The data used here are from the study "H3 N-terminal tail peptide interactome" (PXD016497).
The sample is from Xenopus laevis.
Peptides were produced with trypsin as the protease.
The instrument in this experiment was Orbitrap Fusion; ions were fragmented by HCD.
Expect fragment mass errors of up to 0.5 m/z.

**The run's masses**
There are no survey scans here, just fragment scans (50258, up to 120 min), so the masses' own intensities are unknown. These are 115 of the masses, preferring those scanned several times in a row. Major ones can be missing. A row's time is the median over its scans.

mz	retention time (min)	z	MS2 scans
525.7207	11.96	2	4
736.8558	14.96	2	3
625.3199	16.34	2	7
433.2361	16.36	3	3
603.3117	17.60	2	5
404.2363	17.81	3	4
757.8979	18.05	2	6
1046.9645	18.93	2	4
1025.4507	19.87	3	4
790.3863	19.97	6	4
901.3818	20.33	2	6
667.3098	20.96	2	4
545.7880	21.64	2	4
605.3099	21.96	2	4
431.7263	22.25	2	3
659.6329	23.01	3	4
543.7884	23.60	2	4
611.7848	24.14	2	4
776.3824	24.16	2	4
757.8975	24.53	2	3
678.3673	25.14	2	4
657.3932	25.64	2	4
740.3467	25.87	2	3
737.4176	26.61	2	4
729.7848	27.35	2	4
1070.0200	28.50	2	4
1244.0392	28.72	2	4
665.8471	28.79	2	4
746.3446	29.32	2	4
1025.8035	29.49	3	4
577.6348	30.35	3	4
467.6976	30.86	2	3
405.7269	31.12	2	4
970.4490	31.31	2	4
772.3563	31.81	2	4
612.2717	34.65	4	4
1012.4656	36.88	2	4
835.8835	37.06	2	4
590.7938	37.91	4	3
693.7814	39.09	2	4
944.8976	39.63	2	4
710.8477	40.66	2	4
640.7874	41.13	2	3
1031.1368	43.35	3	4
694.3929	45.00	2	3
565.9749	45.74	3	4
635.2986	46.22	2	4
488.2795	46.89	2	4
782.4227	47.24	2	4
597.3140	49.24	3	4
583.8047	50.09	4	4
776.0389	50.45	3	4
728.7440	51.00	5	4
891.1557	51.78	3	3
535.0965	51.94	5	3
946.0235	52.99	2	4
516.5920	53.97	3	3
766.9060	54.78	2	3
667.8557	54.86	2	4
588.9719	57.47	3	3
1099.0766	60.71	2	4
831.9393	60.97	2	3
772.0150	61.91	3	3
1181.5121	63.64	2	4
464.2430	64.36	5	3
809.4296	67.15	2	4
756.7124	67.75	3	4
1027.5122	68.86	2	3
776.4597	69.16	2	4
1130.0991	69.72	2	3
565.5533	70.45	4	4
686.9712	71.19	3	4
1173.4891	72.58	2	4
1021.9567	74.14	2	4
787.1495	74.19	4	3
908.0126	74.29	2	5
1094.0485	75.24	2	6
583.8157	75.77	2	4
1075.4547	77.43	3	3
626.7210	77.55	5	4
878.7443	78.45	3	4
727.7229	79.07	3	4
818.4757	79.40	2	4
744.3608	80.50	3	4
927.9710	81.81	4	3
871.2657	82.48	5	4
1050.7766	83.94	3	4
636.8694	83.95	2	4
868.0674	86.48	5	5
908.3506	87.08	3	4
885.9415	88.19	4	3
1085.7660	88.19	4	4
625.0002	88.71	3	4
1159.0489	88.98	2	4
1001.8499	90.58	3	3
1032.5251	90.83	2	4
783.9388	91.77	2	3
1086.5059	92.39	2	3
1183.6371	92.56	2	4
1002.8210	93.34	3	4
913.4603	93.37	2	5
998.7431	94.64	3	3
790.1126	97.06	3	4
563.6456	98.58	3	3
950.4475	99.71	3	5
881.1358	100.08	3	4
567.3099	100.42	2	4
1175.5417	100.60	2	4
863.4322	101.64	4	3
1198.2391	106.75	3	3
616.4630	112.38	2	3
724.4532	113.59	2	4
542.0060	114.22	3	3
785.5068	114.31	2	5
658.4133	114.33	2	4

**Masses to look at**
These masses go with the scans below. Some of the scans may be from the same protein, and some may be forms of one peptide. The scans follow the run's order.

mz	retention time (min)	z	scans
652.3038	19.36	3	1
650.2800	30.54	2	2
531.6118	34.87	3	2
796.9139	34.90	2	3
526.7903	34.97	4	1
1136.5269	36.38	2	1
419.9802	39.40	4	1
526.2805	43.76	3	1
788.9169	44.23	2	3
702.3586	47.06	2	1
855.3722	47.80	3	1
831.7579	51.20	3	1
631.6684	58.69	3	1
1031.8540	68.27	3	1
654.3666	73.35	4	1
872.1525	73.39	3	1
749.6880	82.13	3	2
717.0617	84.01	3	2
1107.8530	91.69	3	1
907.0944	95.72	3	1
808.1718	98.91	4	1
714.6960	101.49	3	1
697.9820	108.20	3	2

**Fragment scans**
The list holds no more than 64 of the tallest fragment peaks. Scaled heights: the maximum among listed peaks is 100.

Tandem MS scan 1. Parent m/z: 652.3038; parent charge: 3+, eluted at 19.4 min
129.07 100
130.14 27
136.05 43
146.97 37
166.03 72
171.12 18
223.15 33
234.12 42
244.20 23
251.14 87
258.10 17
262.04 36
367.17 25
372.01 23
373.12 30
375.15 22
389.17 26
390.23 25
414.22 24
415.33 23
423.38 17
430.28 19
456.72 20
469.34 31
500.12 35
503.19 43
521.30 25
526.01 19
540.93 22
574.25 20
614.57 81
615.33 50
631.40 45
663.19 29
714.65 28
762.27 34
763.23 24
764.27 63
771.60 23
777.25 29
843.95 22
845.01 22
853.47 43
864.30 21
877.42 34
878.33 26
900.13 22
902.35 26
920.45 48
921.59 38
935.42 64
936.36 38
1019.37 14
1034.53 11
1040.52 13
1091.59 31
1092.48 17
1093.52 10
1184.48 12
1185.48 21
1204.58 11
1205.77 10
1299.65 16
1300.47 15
Candidates, best first:
#1 IHYNKDGSYDMQIQDK 99%
Source protein: Methylcrotonoyl-CoA carboxylase subunit alpha, mitochondrial (mccc1.S, Q6GMB7)
What each peak is: y(1)-H2O 129.07 | immonium Y 136.05 | y(1) 146.97 | a(2) 223.15 | b(2) 251.14 | y(2) 262.04 | y(3)-H2O 372.01 | b(3) 414.22 | y(4) 503.19 | y(15)(3+) 614.57 | y(5) 631.40 | b(11)(2+) 663.19 | y(12)(2+) 714.65 | y(6) 762.27 | y(13)(2+) 771.60 | y(14)-H2O(2+) 843.95 | y(7) 877.42 | y(8) 1040.52 | y(10) 1184.48 | y(11) 1299.65 | y(11)+i 1300.47

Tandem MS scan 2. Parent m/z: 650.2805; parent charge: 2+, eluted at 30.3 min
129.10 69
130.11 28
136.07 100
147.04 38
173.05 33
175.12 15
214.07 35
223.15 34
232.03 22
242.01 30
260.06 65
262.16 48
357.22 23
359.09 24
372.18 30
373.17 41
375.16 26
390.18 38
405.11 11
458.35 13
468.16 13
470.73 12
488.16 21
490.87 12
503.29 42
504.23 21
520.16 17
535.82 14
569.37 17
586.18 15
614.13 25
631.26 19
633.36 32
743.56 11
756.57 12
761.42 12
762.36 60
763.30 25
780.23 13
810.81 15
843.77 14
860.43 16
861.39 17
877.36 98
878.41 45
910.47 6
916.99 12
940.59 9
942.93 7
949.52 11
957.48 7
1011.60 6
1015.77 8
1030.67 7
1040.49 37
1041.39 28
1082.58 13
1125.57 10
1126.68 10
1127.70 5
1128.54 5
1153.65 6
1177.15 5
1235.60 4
Compared with scan 1, this peptide measures about 655.34 Da lighter. Recurring here: scan 1's y(1), y(2), y(4), y(5), y(6), y(7) and y(8).
Candidates, best first:
#1 DGSYDMQIQDK 99%
Source protein: Methylcrotonoyl-CoA carboxylase subunit alpha, mitochondrial (mccc1.S, Q6GMB7)
What each peak is: y(1)-H2O 129.10 | immonium Y 136.07 | y(1) 147.04 | b(2) 173.05 | a(3) 232.03 | b(3)-H2O 242.01 | b(3) 260.06 | y(2) 262.16 | y(3)-H2O 372.18 | y(3) 390.18 | b(4)-H2O 405.11 | y(4) 503.29 | b(5)-H2O 520.16 | y(5) 631.26 | y(6) 762.36 | y(6)+i 763.30 | b(7)-NH3 780.23 | y(7)-NH3 860.43 | y(7) 877.36 | y(7)+i 878.41 | b(8) 910.47 | y(8) 1040.49 | y(8)+i 1041.39

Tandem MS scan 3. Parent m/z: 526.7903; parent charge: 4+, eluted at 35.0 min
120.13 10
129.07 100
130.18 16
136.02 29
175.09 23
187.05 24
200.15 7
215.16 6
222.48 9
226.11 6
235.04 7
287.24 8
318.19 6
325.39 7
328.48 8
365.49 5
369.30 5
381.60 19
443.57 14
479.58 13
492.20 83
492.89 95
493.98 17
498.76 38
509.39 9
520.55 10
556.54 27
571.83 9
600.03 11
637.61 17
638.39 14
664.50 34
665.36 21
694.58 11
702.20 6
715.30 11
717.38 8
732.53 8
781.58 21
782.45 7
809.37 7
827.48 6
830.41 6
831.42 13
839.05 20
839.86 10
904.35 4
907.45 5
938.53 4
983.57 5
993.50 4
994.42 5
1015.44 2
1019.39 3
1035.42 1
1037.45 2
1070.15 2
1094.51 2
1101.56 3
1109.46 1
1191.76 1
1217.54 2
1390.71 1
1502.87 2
Candidates, best first:
#1 LGEKDSSLYKPALEELRR 99%
Source protein: 26S proteasome non-ATPase regulatory subunit 2 (MGC83233, Q6NTK4)
What each peak is: immonium Y 136.02 | y(1) 175.09 | y(4)(2+) 287.24 | y(8)(2+) or y(12)(3+) 492.20 | y(9)(2+) 556.54 | y(17)(3+) 664.50 | y(11)(2+) 694.58 | b(7) 717.38 | y(13)(2+) 781.58 | b(8) 830.41 | b(15)(2+) 831.42 | y(14)(2+) 839.05 | y(8) 983.57 | b(9) 993.50

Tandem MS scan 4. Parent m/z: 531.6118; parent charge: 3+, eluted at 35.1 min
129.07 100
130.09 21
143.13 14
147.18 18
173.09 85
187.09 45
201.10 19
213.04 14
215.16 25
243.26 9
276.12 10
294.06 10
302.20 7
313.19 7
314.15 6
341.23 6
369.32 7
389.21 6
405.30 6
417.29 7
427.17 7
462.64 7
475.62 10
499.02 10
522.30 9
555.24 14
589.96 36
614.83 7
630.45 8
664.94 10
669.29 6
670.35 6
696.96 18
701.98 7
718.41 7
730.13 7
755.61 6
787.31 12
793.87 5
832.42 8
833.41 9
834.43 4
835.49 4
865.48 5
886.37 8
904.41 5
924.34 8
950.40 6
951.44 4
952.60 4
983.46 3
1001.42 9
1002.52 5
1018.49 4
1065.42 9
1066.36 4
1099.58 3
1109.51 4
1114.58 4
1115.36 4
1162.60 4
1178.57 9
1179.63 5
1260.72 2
Candidates, best first:
#1 SLTLLDGENKVEM[Oxidation]K 99%
Source protein: Methylcrotonoyl-CoA carboxylase subunit alpha, mitochondrial (mccc1.S, Q6GMB7)
What each peak is: y(1)-H2O 129.07 | y(1) 147.18 | a(2) 173.09 | b(2) 201.10 | y(2)-H2O 276.12 | y(2) 294.06 | b(3) 302.20 | y(3)-H2O 405.30 | y(8)(2+) 475.62 | y(4) 522.30 | y(10)(2+) 589.96 | y(12)(2+) 696.96 | y(8) 950.40 | y(8)+i 951.44 | y(9) 1065.42 | y(9)+i 1066.36 | y(10) 1178.57 | y(10)+i 1179.63

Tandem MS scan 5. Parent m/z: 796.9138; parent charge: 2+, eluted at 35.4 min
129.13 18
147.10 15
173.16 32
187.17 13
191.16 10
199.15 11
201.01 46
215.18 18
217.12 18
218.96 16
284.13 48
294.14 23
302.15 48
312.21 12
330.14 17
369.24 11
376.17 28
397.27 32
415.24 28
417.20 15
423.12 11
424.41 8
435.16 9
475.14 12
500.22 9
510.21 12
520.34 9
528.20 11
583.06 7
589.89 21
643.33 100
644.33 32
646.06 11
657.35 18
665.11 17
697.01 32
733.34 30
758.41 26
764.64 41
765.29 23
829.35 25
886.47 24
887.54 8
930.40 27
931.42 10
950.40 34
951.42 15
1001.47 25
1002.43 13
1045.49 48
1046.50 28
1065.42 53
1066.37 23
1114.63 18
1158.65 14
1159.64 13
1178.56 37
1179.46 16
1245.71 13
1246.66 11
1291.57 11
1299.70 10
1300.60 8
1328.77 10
Same neutral mass as scan 4, at another charge and at about the same time. The peaks in common include scan 4's b(3), y(1), y(2), y(8), y(9), y(10), y(10)(2+) and y(12)(2+).
Candidates, best first:
#1 SLTLLDGENKVEM[Oxidation]K 99%
Source protein: Methylcrotonoyl-CoA carboxylase subunit alpha, mitochondrial (mccc1.S, Q6GMB7)
What each peak is: y(1)-H2O 129.13 | y(1) 147.10 | a(2) 173.16 | b(2) 201.01 | b(3)-H2O 284.13 | y(2) 294.14 | b(3) 302.15 | b(4)-H2O 397.27 | b(4) 415.24 | y(3) 423.12 | a(5) 500.22 | b(5)-H2O 510.21 | b(5) 528.20 | y(10)(2+) 589.89 | b(6) 643.33 | b(6)+i 644.33 | y(12)(2+) 697.01 | b(8) 829.35 | y(8) 950.40 | y(8)+i 951.42 | y(9) 1065.42 | y(9)+i 1066.37 | y(10) 1178.56 | y(10)+i 1179.46 | y(11) 1291.57 | b(12) 1299.70 | b(12)+i 1300.60

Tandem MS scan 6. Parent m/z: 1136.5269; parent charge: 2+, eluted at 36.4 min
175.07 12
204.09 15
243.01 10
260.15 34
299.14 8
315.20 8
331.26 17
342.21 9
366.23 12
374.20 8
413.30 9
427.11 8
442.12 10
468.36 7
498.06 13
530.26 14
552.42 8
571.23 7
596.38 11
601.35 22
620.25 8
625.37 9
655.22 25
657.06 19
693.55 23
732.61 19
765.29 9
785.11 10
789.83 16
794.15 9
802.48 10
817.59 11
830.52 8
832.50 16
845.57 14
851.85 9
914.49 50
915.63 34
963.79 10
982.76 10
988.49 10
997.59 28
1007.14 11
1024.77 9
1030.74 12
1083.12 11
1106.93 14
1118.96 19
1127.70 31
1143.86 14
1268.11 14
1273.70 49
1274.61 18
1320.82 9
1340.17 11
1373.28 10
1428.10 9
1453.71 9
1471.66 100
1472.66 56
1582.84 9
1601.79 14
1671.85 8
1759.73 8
Candidates, best first:
#1 QMVAGNAEPTPETTEDAQNIR 90%
Source protein: Inner centromere protein A (incenp-a, O13024)
What each peak is: y(1) 175.07 | b(2)-NH3 243.01 | b(2) 260.15 | a(3) 331.26 | b(3)-NH3 342.21 | b(4)-NH3 413.30 | y(4) 530.26 | b(6) or y(5) 601.35 | b(7)-NH3 655.22 | y(7) 845.57 | y(19)(2+) 1007.14 | parent-H2O(2+) 1127.70 | y(11) 1273.70 | y(11)+i 1274.61 | y(13)-H2O 1453.71 | y(13) 1471.66 | y(13)+i 1472.66 | y(14)-H2O 1582.84 | y(15) or b(16) 1671.85

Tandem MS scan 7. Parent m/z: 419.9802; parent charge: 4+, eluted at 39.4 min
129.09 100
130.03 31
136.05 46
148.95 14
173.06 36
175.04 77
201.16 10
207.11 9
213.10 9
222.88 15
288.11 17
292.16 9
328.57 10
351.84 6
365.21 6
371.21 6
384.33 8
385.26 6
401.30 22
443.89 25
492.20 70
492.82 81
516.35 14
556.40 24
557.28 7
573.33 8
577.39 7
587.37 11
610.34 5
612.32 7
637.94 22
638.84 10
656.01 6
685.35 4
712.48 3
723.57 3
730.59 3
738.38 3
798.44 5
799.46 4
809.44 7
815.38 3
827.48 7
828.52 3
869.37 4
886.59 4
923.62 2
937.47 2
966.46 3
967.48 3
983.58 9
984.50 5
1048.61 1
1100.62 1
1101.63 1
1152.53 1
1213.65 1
Relative to scan 3, the neutral mass is about 427.24 Da lighter. Shared peaks include scan 3's y(1), y(8) and y(9)(2+).
Candidates, best first:
#1 DSSLYKPALEELRR 99%
Source protein: 26S proteasome non-ATPase regulatory subunit 2 (MGC83233, Q6NTK4)
What each peak is: immonium Y 136.05 | y(1) 175.04 | y(3)(2+) 222.88 | y(8)(3+) 328.57 | y(5)(2+) 351.84 | y(7)(2+) 443.89 | y(8)(2+) 492.20 | y(9)(2+) 556.40 | y(4) 573.33 | y(10)(2+) 637.94 | y(6)-NH3 798.44 | y(6) 815.38 | y(7)-NH3 869.37 | y(7) 886.59 | y(8)-NH3 966.46 | y(8) 983.58 | y(8)+i 984.50

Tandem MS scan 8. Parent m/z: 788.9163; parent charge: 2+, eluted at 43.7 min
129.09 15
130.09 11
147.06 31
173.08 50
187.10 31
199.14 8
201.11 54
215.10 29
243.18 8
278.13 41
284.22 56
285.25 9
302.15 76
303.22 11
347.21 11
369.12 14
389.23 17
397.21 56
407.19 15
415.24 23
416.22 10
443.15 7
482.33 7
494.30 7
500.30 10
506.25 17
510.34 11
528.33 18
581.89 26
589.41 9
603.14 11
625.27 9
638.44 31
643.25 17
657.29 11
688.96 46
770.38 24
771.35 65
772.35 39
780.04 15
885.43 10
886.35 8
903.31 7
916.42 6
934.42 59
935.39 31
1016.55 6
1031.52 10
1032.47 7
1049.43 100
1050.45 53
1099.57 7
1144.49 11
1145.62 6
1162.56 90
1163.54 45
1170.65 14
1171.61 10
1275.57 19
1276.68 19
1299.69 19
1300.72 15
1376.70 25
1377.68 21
Relative to scan 5, this peptide measures about 16.00 Da lighter. The peaks in common include scan 5's b(2), b(3), b(4), b(5), b(6), b(12) and y(1). Moved by the same mass: that scan's y(2) to 278.13, y(3) to 407.19, y(8) to 934.42, y(9) to 1049.43, y(10) to 1162.56.
Candidates, best first:
#1 SLTLLDGENKVEMK 99%
Source protein: Methylcrotonoyl-CoA carboxylase subunit alpha, mitochondrial (mccc1.S, Q6GMB7)
What each peak is: y(1)-H2O 129.09 | y(1) 147.06 | a(2) 173.08 | b(2) 201.11 | y(2) 278.13 | b(3)-H2O 284.22 | b(3) 302.15 | y(3)-H2O 389.23 | b(4)-H2O 397.21 | y(3) 407.19 | b(4) 415.24 | a(5) 500.30 | y(4) 506.25 | b(5)-H2O 510.34 | b(5) 528.33 | y(10)(2+) 581.89 | b(6)-H2O 625.27 | y(11)(2+) 638.44 | b(6) 643.25 | y(12)(2+) 688.96 | parent-H2O(2+) 780.04 | y(8)-H2O 916.42 | y(8) 934.42 | y(8)+i 935.39 | y(9)-H2O 1031.52 | y(9) 1049.43 | y(9)+i 1050.45 | y(10)-H2O 1144.49 | y(10) 1162.56 | y(10)+i 1163.54 | b(11) 1170.65 | b(11)+i 1171.61 | y(11) 1275.57 | y(11)+i 1276.68 | b(12) 1299.69 | b(12)+i 1300.72 | y(12) 1376.70 | y(12)+i 1377.68

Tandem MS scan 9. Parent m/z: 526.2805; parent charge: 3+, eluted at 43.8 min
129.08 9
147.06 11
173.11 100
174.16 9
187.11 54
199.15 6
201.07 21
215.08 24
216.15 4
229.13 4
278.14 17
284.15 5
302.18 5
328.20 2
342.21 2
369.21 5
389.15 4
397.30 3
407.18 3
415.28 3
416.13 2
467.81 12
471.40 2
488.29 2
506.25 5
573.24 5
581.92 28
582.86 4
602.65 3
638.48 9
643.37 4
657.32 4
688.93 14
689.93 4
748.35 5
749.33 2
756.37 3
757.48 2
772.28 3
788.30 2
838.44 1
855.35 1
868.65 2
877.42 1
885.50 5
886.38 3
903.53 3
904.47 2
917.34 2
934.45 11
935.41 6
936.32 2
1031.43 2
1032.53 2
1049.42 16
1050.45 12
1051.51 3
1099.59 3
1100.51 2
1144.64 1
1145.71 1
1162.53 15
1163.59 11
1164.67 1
The same neutral mass as scan 8, in a different charge state and at about the same time. The peaks in common include that scan's y(3), y(4), y(8), y(9), y(10), y(10)(2+), y(11)(2+) and y(12)(2+).
Candidates, best first:
#1 SLTLLDGENKVEMK 99%
Source protein: Methylcrotonoyl-CoA carboxylase subunit alpha, mitochondrial (mccc1.S, Q6GMB7)
What each peak is: y(1)-H2O 129.08 | y(1) 147.06 | a(2) 173.11 | b(2) 201.07 | y(2) 278.14 | b(3)-H2O 284.15 | b(3) 302.18 | y(3)-H2O 389.15 | y(3) 407.18 | y(8)(2+) 467.81 | y(4) 506.25 | y(10)(2+) 581.92 | y(11)(2+) 638.48 | b(6) 643.37 | y(12)(2+) 688.93 | y(6) 748.35 | y(6)+i 749.33 | y(7) 877.42 | y(8) 934.45 | y(8)+i 935.41 | y(9) 1049.42 | y(9)+i 1050.45 | y(10) 1162.53 | y(10)+i 1163.59

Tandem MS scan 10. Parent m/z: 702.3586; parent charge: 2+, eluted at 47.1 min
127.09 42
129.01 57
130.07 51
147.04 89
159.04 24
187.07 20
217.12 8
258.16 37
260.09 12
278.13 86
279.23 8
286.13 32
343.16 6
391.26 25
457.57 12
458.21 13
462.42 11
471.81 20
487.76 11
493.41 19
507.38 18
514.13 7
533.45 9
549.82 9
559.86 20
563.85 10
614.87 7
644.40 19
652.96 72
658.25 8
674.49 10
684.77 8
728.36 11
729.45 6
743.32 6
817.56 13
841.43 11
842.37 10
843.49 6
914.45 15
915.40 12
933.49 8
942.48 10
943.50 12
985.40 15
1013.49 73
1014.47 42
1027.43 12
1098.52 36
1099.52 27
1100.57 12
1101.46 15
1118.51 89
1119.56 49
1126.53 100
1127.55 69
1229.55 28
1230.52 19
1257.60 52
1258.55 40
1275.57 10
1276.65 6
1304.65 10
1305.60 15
Candidates, best first:
#1 VWGEDRQAALMK 99%
Source protein: Methylcrotonoyl-CoA carboxylase subunit alpha, mitochondrial (mccc1.S, Q6GMB7)
What each peak is: y(1)-H2O 129.01 | y(1) 147.04 | immonium W 159.04 | a(2) 258.16 | y(2)-H2O 260.09 | y(2) 278.13 | b(2) 286.13 | b(3) 343.16 | y(3) 391.26 | b(8)(2+) 471.81 | b(9)(2+) 507.38 | y(5) 533.45 | y(10)(2+) 559.86 | b(10)(2+) 563.85 | y(11)(2+) 652.96 | b(6) 743.32 | y(7) 817.56 | y(8)-H2O or a(8) 914.45 | b(8) 942.48 | b(9) 1013.49 | b(9)+i 1014.47 | y(10)-NH3 1101.46 | y(10) 1118.51 | y(10)+i 1119.56 | b(10) 1126.53 | b(10)+i 1127.55 | a(11) 1229.55 | b(11) 1257.60 | b(11)+i 1258.55 | y(11) 1304.65

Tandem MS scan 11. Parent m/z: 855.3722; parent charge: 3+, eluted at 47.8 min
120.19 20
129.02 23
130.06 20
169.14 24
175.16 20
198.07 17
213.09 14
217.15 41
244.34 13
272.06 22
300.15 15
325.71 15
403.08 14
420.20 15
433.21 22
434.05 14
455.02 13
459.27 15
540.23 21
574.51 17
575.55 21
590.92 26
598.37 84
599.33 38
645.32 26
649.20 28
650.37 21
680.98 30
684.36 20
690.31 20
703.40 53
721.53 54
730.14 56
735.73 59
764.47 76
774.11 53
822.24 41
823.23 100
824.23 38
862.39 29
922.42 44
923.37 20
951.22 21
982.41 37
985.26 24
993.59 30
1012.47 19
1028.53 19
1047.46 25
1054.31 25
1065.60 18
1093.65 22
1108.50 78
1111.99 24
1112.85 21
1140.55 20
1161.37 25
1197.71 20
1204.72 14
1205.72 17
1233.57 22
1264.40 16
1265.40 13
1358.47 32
Candidates, best first:
#1 KVGDCCGTCVQVACVM[Oxidation]KMNDNTTK 30%
#2 KVGDCCGTCVQVACVMKM[Oxidation]NDNTTK 10%
Same sequence; the site is what is uncertain.
Source protein: Mucin-5B-like (LOC108714919, A0A8J1KKJ5), if the peptide is right
What each peak is (best match): y(1)-H2O 129.02 | y(3)(2+) 175.16 | b(7)-H2O 645.32 | b(14)(2+) 684.36 | y(13)(2+) 735.73 | b(8) 764.47 | y(7) 823.23 | y(7)+i 824.23 | b(17)-H2O(2+) 862.39 | y(8) or y(17)(2+) 951.22 | b(21)(2+) 1108.50 | y(21)(2+) 1140.55 | y(10) 1197.71 | b(13) 1264.40 | b(13)+i 1265.40

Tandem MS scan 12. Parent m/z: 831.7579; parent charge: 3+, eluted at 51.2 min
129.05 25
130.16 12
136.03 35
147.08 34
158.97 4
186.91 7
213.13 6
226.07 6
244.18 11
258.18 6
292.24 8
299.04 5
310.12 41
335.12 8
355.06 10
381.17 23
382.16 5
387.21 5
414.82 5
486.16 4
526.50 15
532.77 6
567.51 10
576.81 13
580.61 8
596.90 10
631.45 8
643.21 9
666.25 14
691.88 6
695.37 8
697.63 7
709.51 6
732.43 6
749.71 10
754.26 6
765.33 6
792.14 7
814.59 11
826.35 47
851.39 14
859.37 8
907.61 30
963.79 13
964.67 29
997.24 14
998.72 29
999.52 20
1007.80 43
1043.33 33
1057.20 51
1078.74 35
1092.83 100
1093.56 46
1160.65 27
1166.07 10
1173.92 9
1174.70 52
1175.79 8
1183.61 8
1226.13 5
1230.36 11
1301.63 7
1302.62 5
Candidates, best first:
#1 RVTEEGGELSNEERNLLSVAYK 99%
Source protein: 14-3-3 protein zeta (ywhaz, Q91896)
What each peak is: immonium Y 136.03 | y(1) 147.08 | y(2)-H2O 292.24 | y(2) 310.12 | y(3) 381.17 | y(3)+i 382.16 | b(4) 486.16 | y(10)(2+) 596.90 | y(12)-H2O(2+) 709.51 | b(15)(2+) 851.39 | y(8) or b(16)(2+) 907.61 | b(17)(2+) 963.79 | b(18)-H2O(2+) 998.72 | b(18)(2+) 1007.80 | b(19)(2+) 1057.20 | b(20)(2+) 1092.83 | b(21)(2+) 1173.92 | b(12) 1301.63 | b(12)+i 1302.62

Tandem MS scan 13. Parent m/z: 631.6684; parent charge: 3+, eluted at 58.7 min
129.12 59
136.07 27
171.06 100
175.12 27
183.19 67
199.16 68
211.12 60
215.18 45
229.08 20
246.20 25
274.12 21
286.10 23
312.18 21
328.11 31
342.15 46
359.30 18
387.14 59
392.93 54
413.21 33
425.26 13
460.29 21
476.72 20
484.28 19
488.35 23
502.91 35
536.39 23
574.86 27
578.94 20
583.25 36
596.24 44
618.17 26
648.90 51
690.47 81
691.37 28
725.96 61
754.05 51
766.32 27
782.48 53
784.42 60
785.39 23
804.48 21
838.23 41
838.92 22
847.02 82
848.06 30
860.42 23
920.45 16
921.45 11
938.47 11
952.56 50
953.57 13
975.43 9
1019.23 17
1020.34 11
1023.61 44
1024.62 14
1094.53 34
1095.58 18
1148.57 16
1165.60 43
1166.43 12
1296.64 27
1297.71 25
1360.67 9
Candidates, best first:
#1 GDITPLMAAANGGHVEIVK 99%
Source protein: Ankyrin repeat domain-containing protein 17 (LOC108704484, A0A8J1M1Q9)
What each peak is: y(1)-H2O 129.12 | y(2)-NH3 229.08 | y(2) 246.20 | b(3) 286.10 | y(3) 359.30 | b(4) 387.14 | y(9)(2+) 476.72 | b(5) 484.28 | y(4) 488.35 | y(12)(2+) 583.25 | y(13)(2+) 648.90 | y(15)(2+) 754.05 | y(16)(2+) 804.48 | y(8) 838.23 | y(9) 952.56 | y(9)+i 953.57 | y(10) 1023.61 | y(10)+i 1024.62 | y(11) 1094.53 | y(11)+i 1095.58 | y(12)-NH3 1148.57 | y(12) 1165.60 | y(12)+i 1166.43 | y(13) 1296.64 | y(13)+i 1297.71

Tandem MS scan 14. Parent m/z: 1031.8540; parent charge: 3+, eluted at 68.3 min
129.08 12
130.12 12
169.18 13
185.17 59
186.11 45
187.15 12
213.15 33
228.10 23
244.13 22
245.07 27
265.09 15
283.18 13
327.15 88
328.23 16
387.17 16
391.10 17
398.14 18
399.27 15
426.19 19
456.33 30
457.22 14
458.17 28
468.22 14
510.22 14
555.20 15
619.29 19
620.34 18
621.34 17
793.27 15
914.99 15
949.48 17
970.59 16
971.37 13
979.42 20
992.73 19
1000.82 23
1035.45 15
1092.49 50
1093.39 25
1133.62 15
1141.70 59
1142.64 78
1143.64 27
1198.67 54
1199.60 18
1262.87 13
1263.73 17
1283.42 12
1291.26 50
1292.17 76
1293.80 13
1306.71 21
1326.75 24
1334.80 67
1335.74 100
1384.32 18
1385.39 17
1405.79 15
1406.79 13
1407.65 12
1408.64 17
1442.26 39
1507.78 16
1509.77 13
Candidates, best first:
#1 VLNVSGELVNEGDVT[Dehydrated]YIKCSVNGVM[Oxidation]CKPK 20%
#2 VLNVSGELVNEGD[Dehydrated]VTYIKCSVNGVM[Oxidation]CKPK 5%
#3 VLNVSGELVNEGDVTYIKCS[Dehydrated]VNGVM[Oxidation]CKPK 5%
Same sequence; the site is what is uncertain.
Source protein: Methylcrotonoyl-CoA carboxylase subunit alpha, mitochondrial (mccc1.S, Q6GMB7), if the peptide is right
What each peak is (best match): y(1)-H2O 129.08 | a(2) 185.17 | b(2) 213.15 | y(2) 244.13 | b(3) 327.15 | b(4) 426.19 | b(9)(2+) 456.33 | y(4)-NH3 458.17 | y(14)(2+) or y(22)-H2O(3+) 793.27 | y(18)(2+) 970.59 | y(19)(2+) 1035.45 | y(20)(2+) or b(21)-H2O(2+) 1092.49 | y(21)(2+) 1141.70 | y(23)(2+) 1262.87 | y(24)(2+) 1291.26 | b(13) 1326.75 | y(25)(2+) 1334.80 | y(26)(2+) 1384.32 | b(14)-NH3 1408.64

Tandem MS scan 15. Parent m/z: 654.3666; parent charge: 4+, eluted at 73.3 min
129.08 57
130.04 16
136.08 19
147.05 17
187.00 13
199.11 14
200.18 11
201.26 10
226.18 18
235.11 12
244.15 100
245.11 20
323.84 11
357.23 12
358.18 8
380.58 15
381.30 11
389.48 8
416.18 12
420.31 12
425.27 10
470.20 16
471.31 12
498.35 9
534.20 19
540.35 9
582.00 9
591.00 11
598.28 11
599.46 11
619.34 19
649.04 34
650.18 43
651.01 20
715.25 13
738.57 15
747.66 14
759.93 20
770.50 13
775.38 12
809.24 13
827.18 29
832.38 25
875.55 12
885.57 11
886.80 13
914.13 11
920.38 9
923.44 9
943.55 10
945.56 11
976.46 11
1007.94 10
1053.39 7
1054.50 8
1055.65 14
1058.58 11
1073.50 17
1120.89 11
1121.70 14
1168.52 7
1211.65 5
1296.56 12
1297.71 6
Candidates, best first:
#1 QATHLINALIKDPDKEIDELIPK 99%
Source protein: Ankyrin repeat domain-containing protein 17 (LOC108704484, A0A8J1M1Q9)
What each peak is: y(1)-H2O 129.08 | y(1) 147.05 | y(2) 244.15 | y(3) 357.23 | b(7)(2+) 389.48 | b(8)(2+) 425.27 | y(4) 470.20 | b(5)-NH3 534.20 | y(5) 599.46 | y(11)(2+) 649.04 | parent-H2O(4+) 650.18 | y(13)(2+) 770.50 | y(14)(2+) or y(7) 827.18 | b(8)-NH3 832.38 | b(16)-H2O(2+) 885.57 | y(17)(2+) 976.46 | b(10)-NH3 1058.58 | b(19)(2+) 1073.50 | y(11) 1296.56 | y(11)+i 1297.71

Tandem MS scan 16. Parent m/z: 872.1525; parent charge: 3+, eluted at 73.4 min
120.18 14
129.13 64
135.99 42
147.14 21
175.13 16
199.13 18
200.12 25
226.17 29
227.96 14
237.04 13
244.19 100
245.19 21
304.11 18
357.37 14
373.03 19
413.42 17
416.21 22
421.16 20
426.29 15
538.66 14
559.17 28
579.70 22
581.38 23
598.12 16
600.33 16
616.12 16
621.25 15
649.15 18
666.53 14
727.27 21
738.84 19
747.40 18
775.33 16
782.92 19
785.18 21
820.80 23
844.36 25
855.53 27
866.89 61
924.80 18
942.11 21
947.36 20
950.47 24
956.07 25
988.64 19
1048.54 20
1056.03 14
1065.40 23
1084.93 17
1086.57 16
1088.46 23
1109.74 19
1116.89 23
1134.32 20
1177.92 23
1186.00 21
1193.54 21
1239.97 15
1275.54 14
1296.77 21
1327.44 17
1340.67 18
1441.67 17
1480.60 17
The same neutral mass as scan 15, in a different charge state and at about the same time. The peaks in common include that scan's y(1), y(2), y(3), y(11) and y(11)(2+).
Candidates, best first:
#1 QATHLINALIKDPDKEIDELIPK 90%
Source protein: Ankyrin repeat domain-containing protein 17 (LOC108704484, A0A8J1M1Q9)
What each peak is: y(1)-H2O 129.13 | y(1) 147.14 | b(2) 200.12 | y(2)-H2O 226.17 | y(2) 244.19 | y(3) 357.37 | b(4)-NH3 421.16 | y(5)-H2O 581.38 | y(10)(2+) 600.33 | y(11)(2+) 649.15 | b(17)-H2O(2+) 942.11 | y(11) 1296.77

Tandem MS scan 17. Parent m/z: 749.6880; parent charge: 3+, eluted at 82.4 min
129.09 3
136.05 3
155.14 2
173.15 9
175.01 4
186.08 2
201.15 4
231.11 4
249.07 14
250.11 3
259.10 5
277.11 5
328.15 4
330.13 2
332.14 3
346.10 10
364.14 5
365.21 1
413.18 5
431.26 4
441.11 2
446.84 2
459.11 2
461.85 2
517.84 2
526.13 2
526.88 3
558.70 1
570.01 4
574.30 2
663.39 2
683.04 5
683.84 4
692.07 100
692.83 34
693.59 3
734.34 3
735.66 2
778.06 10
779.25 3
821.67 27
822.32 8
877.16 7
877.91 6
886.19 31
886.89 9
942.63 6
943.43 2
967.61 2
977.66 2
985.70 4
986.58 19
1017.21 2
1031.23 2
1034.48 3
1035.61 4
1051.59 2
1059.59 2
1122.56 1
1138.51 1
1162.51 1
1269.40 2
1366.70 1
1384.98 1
Candidates, best first:
#1 EFSIESGDPFSPFAFSNGRR 99%
Source protein: Methylcrotonoyl-CoA carboxylase subunit alpha, mitochondrial (mccc1.S, Q6GMB7)
What each peak is: y(1) 175.01 | a(2) 249.07 | b(2)-H2O 259.10 | b(2) 277.11 | b(3)-H2O 346.10 | b(3) 364.14 | b(3)+i 365.21 | y(9)(2+) 526.13 | y(10)(2+) 570.01 | y(12)(2+) 692.07 | y(14)(2+) 778.06 | y(15)(2+) 821.67 | y(16)(2+) 886.19 | y(17)(2+) 942.63 | y(9)-NH3 1034.48 | y(10) 1138.51

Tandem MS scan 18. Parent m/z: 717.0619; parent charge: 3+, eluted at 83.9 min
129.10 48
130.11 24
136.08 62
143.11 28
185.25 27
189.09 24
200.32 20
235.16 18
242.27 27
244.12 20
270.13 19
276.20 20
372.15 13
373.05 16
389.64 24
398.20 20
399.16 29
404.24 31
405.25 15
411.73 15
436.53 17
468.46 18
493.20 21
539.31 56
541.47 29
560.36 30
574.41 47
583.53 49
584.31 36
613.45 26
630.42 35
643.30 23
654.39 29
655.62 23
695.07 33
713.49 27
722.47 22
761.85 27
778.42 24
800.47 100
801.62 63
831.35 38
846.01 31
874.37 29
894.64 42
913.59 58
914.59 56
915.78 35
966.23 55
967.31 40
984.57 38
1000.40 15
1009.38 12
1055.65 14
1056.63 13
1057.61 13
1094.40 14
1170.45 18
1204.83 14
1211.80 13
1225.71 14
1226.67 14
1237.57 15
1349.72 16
Candidates, best first:
#1 STPREFLC[Dioxidation]QAALGLILKEK 90%
Source protein: Methylcrotonoyl-CoA carboxylase subunit alpha, mitochondrial (mccc1.S, Q6GMB7)
What each peak is: y(1)-H2O 129.10 | b(2) 189.09 | y(2) 276.20 | y(6)(2+) 372.15 | y(3) 404.24 | y(9)(2+) 493.20 | b(10)-H2O(2+) 574.41 | b(10)(2+) 583.53 | y(5) 630.42 | y(17)(3+) 654.39 | y(7) 800.47 | y(7)+i 801.62 | b(7) 831.35 | y(8) 913.59 | y(9) 984.57 | y(10) 1055.65 | b(9) 1094.40 | b(12) 1349.72

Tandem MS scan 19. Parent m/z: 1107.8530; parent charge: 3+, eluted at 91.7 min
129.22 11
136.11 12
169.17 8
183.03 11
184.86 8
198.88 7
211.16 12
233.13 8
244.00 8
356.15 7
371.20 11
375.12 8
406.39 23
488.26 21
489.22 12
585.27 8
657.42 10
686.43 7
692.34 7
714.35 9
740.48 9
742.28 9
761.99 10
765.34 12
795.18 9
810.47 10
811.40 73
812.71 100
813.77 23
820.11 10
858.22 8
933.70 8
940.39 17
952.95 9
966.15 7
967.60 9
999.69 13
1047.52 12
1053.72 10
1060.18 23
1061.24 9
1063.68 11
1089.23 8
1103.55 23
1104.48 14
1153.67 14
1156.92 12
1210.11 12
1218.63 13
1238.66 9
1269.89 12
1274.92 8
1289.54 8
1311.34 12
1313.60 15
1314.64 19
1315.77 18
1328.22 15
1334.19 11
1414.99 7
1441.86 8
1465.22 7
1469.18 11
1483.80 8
Candidates, best first:
#1 IFEQIEEGDHAGSVFFSNPLYEPPEPESR as its M+1 isotope 90%
Source protein: Rho guanine nucleotide exchange factor 19 isoform X1 (LOC108697842, A0A8J0TDH7)
What each peak is: immonium Y 136.11 | a(2) 233.13 | y(7)(2+) 406.39 | y(4) 488.26 | y(11)(2+) 657.42 | y(6) 714.35 | y(7) 811.40 | y(8) 940.39 | y(9) 1103.55 | y(9)+i 1104.48 | y(11) 1313.60

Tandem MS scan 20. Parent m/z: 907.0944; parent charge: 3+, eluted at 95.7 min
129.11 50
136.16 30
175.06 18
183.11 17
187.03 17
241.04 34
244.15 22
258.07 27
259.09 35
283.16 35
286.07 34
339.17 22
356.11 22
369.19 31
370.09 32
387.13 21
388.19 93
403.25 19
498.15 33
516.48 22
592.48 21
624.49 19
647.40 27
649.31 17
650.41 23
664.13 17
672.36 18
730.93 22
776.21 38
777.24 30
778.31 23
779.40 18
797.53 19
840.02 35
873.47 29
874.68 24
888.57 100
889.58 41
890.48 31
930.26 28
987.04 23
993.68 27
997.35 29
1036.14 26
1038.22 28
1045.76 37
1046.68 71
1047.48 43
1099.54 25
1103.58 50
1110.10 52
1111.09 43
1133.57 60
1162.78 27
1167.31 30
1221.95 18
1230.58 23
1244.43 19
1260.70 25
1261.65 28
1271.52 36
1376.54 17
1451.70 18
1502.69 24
Candidates, best first:
#1 EEQELSEEDKQLQDELEMLVER 99%
Source protein: 26S proteasome non-ATPase regulatory subunit 2 (MGC83233, Q6NTK4)
What each peak is: y(1) 175.06 | b(2)-H2O 241.04 | b(2) 259.09 | b(3)-H2O 369.19 | b(3)-NH3 370.09 | b(3) 387.13 | y(3) 403.25 | b(4)-H2O 498.15 | y(4) 516.48 | y(5) 647.40 | y(6) 776.21 | y(14)(2+) 873.47 | y(16)-H2O(2+) 993.68 | y(17)(2+) 1045.76 | y(9) 1133.57 | y(19)(2+) 1167.31 | y(10) 1261.65 | y(12) 1502.69

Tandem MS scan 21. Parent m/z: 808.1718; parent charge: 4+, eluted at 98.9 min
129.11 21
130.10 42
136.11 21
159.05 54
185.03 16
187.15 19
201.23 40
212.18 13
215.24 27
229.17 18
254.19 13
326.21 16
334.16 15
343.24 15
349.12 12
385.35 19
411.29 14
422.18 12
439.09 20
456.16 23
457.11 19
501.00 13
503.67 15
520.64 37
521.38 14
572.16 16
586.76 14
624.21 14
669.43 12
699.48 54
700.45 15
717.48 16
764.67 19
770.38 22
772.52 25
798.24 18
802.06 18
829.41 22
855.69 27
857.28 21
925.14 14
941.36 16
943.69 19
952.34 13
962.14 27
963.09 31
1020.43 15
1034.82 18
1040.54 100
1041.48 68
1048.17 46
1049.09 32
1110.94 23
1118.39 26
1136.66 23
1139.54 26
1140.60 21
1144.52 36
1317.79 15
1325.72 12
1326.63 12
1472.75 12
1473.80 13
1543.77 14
Candidates, best first:
#1 ITGIKDFSWSPGGNIIAFWVPEDKDIPAR 90%
Source protein: Eukaryotic translation initiation factor 3 subunit B (eif3b, Q569Z1)
What each peak is: immonium W 159.05 | a(2) 187.15 | b(2) 215.24 | b(3)-H2O 254.19 | y(3)-NH3 326.21 | y(3) 343.24 | b(4) 385.35 | y(4) 456.16 | y(9)(2+) 520.64 | y(6) 699.48 | y(6)+i 700.45 | y(13)(2+) 772.52 | y(14)(2+) 829.41 | y(17)-H2O(2+) 962.14 | b(26)(3+) 963.09 | y(9) 1040.54 | y(9)+i 1041.48 | y(19)(2+) 1048.17 | y(10) 1139.54 | y(10)+i 1140.60 | b(21)(2+) 1144.52 | y(11) 1325.72 | y(11)+i 1326.63 | y(12) 1472.75 | y(12)+i 1473.80 | y(13) 1543.77

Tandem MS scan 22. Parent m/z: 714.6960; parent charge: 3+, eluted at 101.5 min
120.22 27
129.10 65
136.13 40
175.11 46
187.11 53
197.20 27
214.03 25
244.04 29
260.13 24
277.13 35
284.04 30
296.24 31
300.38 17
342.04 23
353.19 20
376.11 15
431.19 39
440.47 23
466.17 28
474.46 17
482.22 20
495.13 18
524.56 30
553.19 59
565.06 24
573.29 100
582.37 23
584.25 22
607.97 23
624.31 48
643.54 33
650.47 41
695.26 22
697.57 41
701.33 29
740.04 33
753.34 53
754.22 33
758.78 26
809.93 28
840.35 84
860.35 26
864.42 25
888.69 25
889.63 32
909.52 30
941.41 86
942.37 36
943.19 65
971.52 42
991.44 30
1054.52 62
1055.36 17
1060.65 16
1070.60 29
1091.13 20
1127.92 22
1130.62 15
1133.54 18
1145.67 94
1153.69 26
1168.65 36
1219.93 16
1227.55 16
Candidates, best first:
#1 QLQETIFEVLTSEASYQR 99%
Source protein: Rho guanine nucleotide exchange factor 19 isoform X1 (LOC108697842, A0A8J0TDH7)
What each peak is: immonium Y 136.13 | y(1) 175.11 | y(4)(2+) 277.13 | b(3)-NH3 353.19 | y(3) 466.17 | b(4)-NH3 482.22 | y(4) 553.19 | b(5)-H2O 582.37 | y(5) 624.31 | y(6) 753.34 | y(6)+i 754.22 | y(7) 840.35 | b(7) 860.35 | y(8) 941.41 | y(8)+i 942.37 | y(9) 1054.52 | y(9)+i 1055.36 | y(10) 1153.69

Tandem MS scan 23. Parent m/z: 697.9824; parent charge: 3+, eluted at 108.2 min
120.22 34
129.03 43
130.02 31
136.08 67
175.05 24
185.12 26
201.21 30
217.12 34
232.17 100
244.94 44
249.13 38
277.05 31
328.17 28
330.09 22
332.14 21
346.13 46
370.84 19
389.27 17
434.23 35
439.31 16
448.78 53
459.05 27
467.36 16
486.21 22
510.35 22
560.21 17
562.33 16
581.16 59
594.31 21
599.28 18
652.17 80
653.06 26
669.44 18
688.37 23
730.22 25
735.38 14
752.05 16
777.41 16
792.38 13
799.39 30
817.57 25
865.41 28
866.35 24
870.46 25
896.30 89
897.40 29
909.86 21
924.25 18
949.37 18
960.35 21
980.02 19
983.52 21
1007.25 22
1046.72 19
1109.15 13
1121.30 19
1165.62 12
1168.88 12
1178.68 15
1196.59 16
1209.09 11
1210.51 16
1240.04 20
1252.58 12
Relative to scan 17, the neutral mass is about 155.12 Da lighter. Recurring here: that scan's b(2) and y(1). Moved by the same mass, divided by the ion's charge: that scan's y(9)(2+) to 448.78 (y(8)(2+) here), y(10) to 983.52 (y(9) here).
Candidates, best first:
#1 EFSIESGDPFSPFAFSN[Deamidated]GR 98%
Source protein: Methylcrotonoyl-CoA carboxylase subunit alpha, mitochondrial (mccc1.S, Q6GMB7)
What each peak is: immonium F 120.22 | y(1) 175.05 | y(2) 232.17 | a(2) 249.13 | b(2) 277.05 | y(3)-NH3 330.09 | b(3)-H2O 346.13 | y(4) 434.23 | y(8)(2+) 448.78 | y(5) 581.16 | y(6) 652.17 | y(6)+i 653.06 | y(7) 799.39 | b(8) 865.41 | y(8) 896.30 | y(8)+i 897.40 | y(9) 983.52 | b(11) 1196.59

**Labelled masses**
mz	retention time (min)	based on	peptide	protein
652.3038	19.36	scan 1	IHYNKDGSYDMQIQDK	mccc1.S
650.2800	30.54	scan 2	DGSYDMQIQDK	mccc1.S
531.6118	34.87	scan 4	SLTLLDGENKVEM[Oxidation]K	mccc1.S
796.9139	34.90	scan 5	SLTLLDGENKVEM[Oxidation]K	mccc1.S
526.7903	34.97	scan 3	LGEKDSSLYKPALEELRR	26S proteasome non-ATPase regulatory subunit 2 (Q6NTK4)
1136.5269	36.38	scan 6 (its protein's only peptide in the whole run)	QMVAGNAEPTPETTEDAQNIR	incenp-a (rests on one peptide)
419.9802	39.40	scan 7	DSSLYKPALEELRR	26S proteasome non-ATPase regulatory subunit 2 (Q6NTK4)
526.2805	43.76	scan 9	SLTLLDGENKVEMK	mccc1.S
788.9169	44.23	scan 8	SLTLLDGENKVEMK	mccc1.S
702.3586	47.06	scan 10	VWGEDRQAALMK	mccc1.S
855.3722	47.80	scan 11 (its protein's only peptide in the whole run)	KVGDCCGTCVQVACVM[Oxidation]KMNDNTTK (only a guess)	Mucin-5B-like (A0A8J1KKJ5), if the peptide is right (rests on one peptide)
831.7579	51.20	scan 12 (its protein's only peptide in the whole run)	RVTEEGGELSNEERNLLSVAYK	ywhaz (rests on one peptide)
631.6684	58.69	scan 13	GDITPLMAAANGGHVEIVK	Ankyrin repeat domain-containing protein 17 (A0A8J1M1Q9)
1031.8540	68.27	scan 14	VLNVSGELVNEGDVT[Dehydrated]YIKCSVNGVM[Oxidation]CKPK (only a guess)	mccc1.S, if the peptide is right
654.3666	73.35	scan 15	QATHLINALIKDPDKEIDELIPK	Ankyrin repeat domain-containing protein 17 (A0A8J1M1Q9)
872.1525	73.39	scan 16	QATHLINALIKDPDKEIDELIPK	Ankyrin repeat domain-containing protein 17 (A0A8J1M1Q9)
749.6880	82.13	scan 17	EFSIESGDPFSPFAFSNGRR	mccc1.S
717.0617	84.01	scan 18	STPREFLC[Dioxidation]QAALGLILKEK	mccc1.S
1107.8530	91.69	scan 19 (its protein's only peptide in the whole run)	IFEQIEEGDHAGSVFFSNPLYEPPEPESR as its M+1 isotope	Rho guanine nucleotide exchange factor 19 isoform X1 (A0A8J0TDH7) (rests on one peptide)
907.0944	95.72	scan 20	EEQELSEEDKQLQDELEMLVER	26S proteasome non-ATPase regulatory subunit 2 (Q6NTK4)
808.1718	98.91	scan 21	ITGIKDFSWSPGGNIIAFWVPEDKDIPAR	eif3b
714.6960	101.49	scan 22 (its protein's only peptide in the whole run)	QLQETIFEVLTSEASYQR	Rho guanine nucleotide exchange factor 19 isoform X1 (A0A8J0TDH7) (rests on one peptide)
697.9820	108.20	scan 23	EFSIESGDPFSPFAFSN[Deamidated]GR	mccc1.S

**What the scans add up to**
- Scans 1, 2, 4, 5, 8, 9, 10, 17, 18 and 23: 7 peptides of Methylcrotonoyl-CoA carboxylase subunit alpha, mitochondrial (mccc1.S, Q6GMB7). These scans cover residues 433-444, 496-514, 519-538 and 546-575 of its 716 residues. Scan 14 may belong here too.
- Scans 3, 7 and 20: 3 peptides of 26S proteasome non-ATPase regulatory subunit 2 (MGC83233, Q6NTK4). These scans cover residues 34-73 of its 897 residues.
- Scans 13, 15 and 16: 2 peptides of Ankyrin repeat domain-containing protein 17 (LOC108704484, A0A8J1M1Q9). These scans cover residues 297-315 and 1777-1799 of its 2599 residues.
- Scans 19 and 22: 2 peptides of Rho guanine nucleotide exchange factor 19 isoform X1 (LOC108697842, A0A8J0TDH7). These scans cover residues 78-106 and 247-264 of its 599 residues.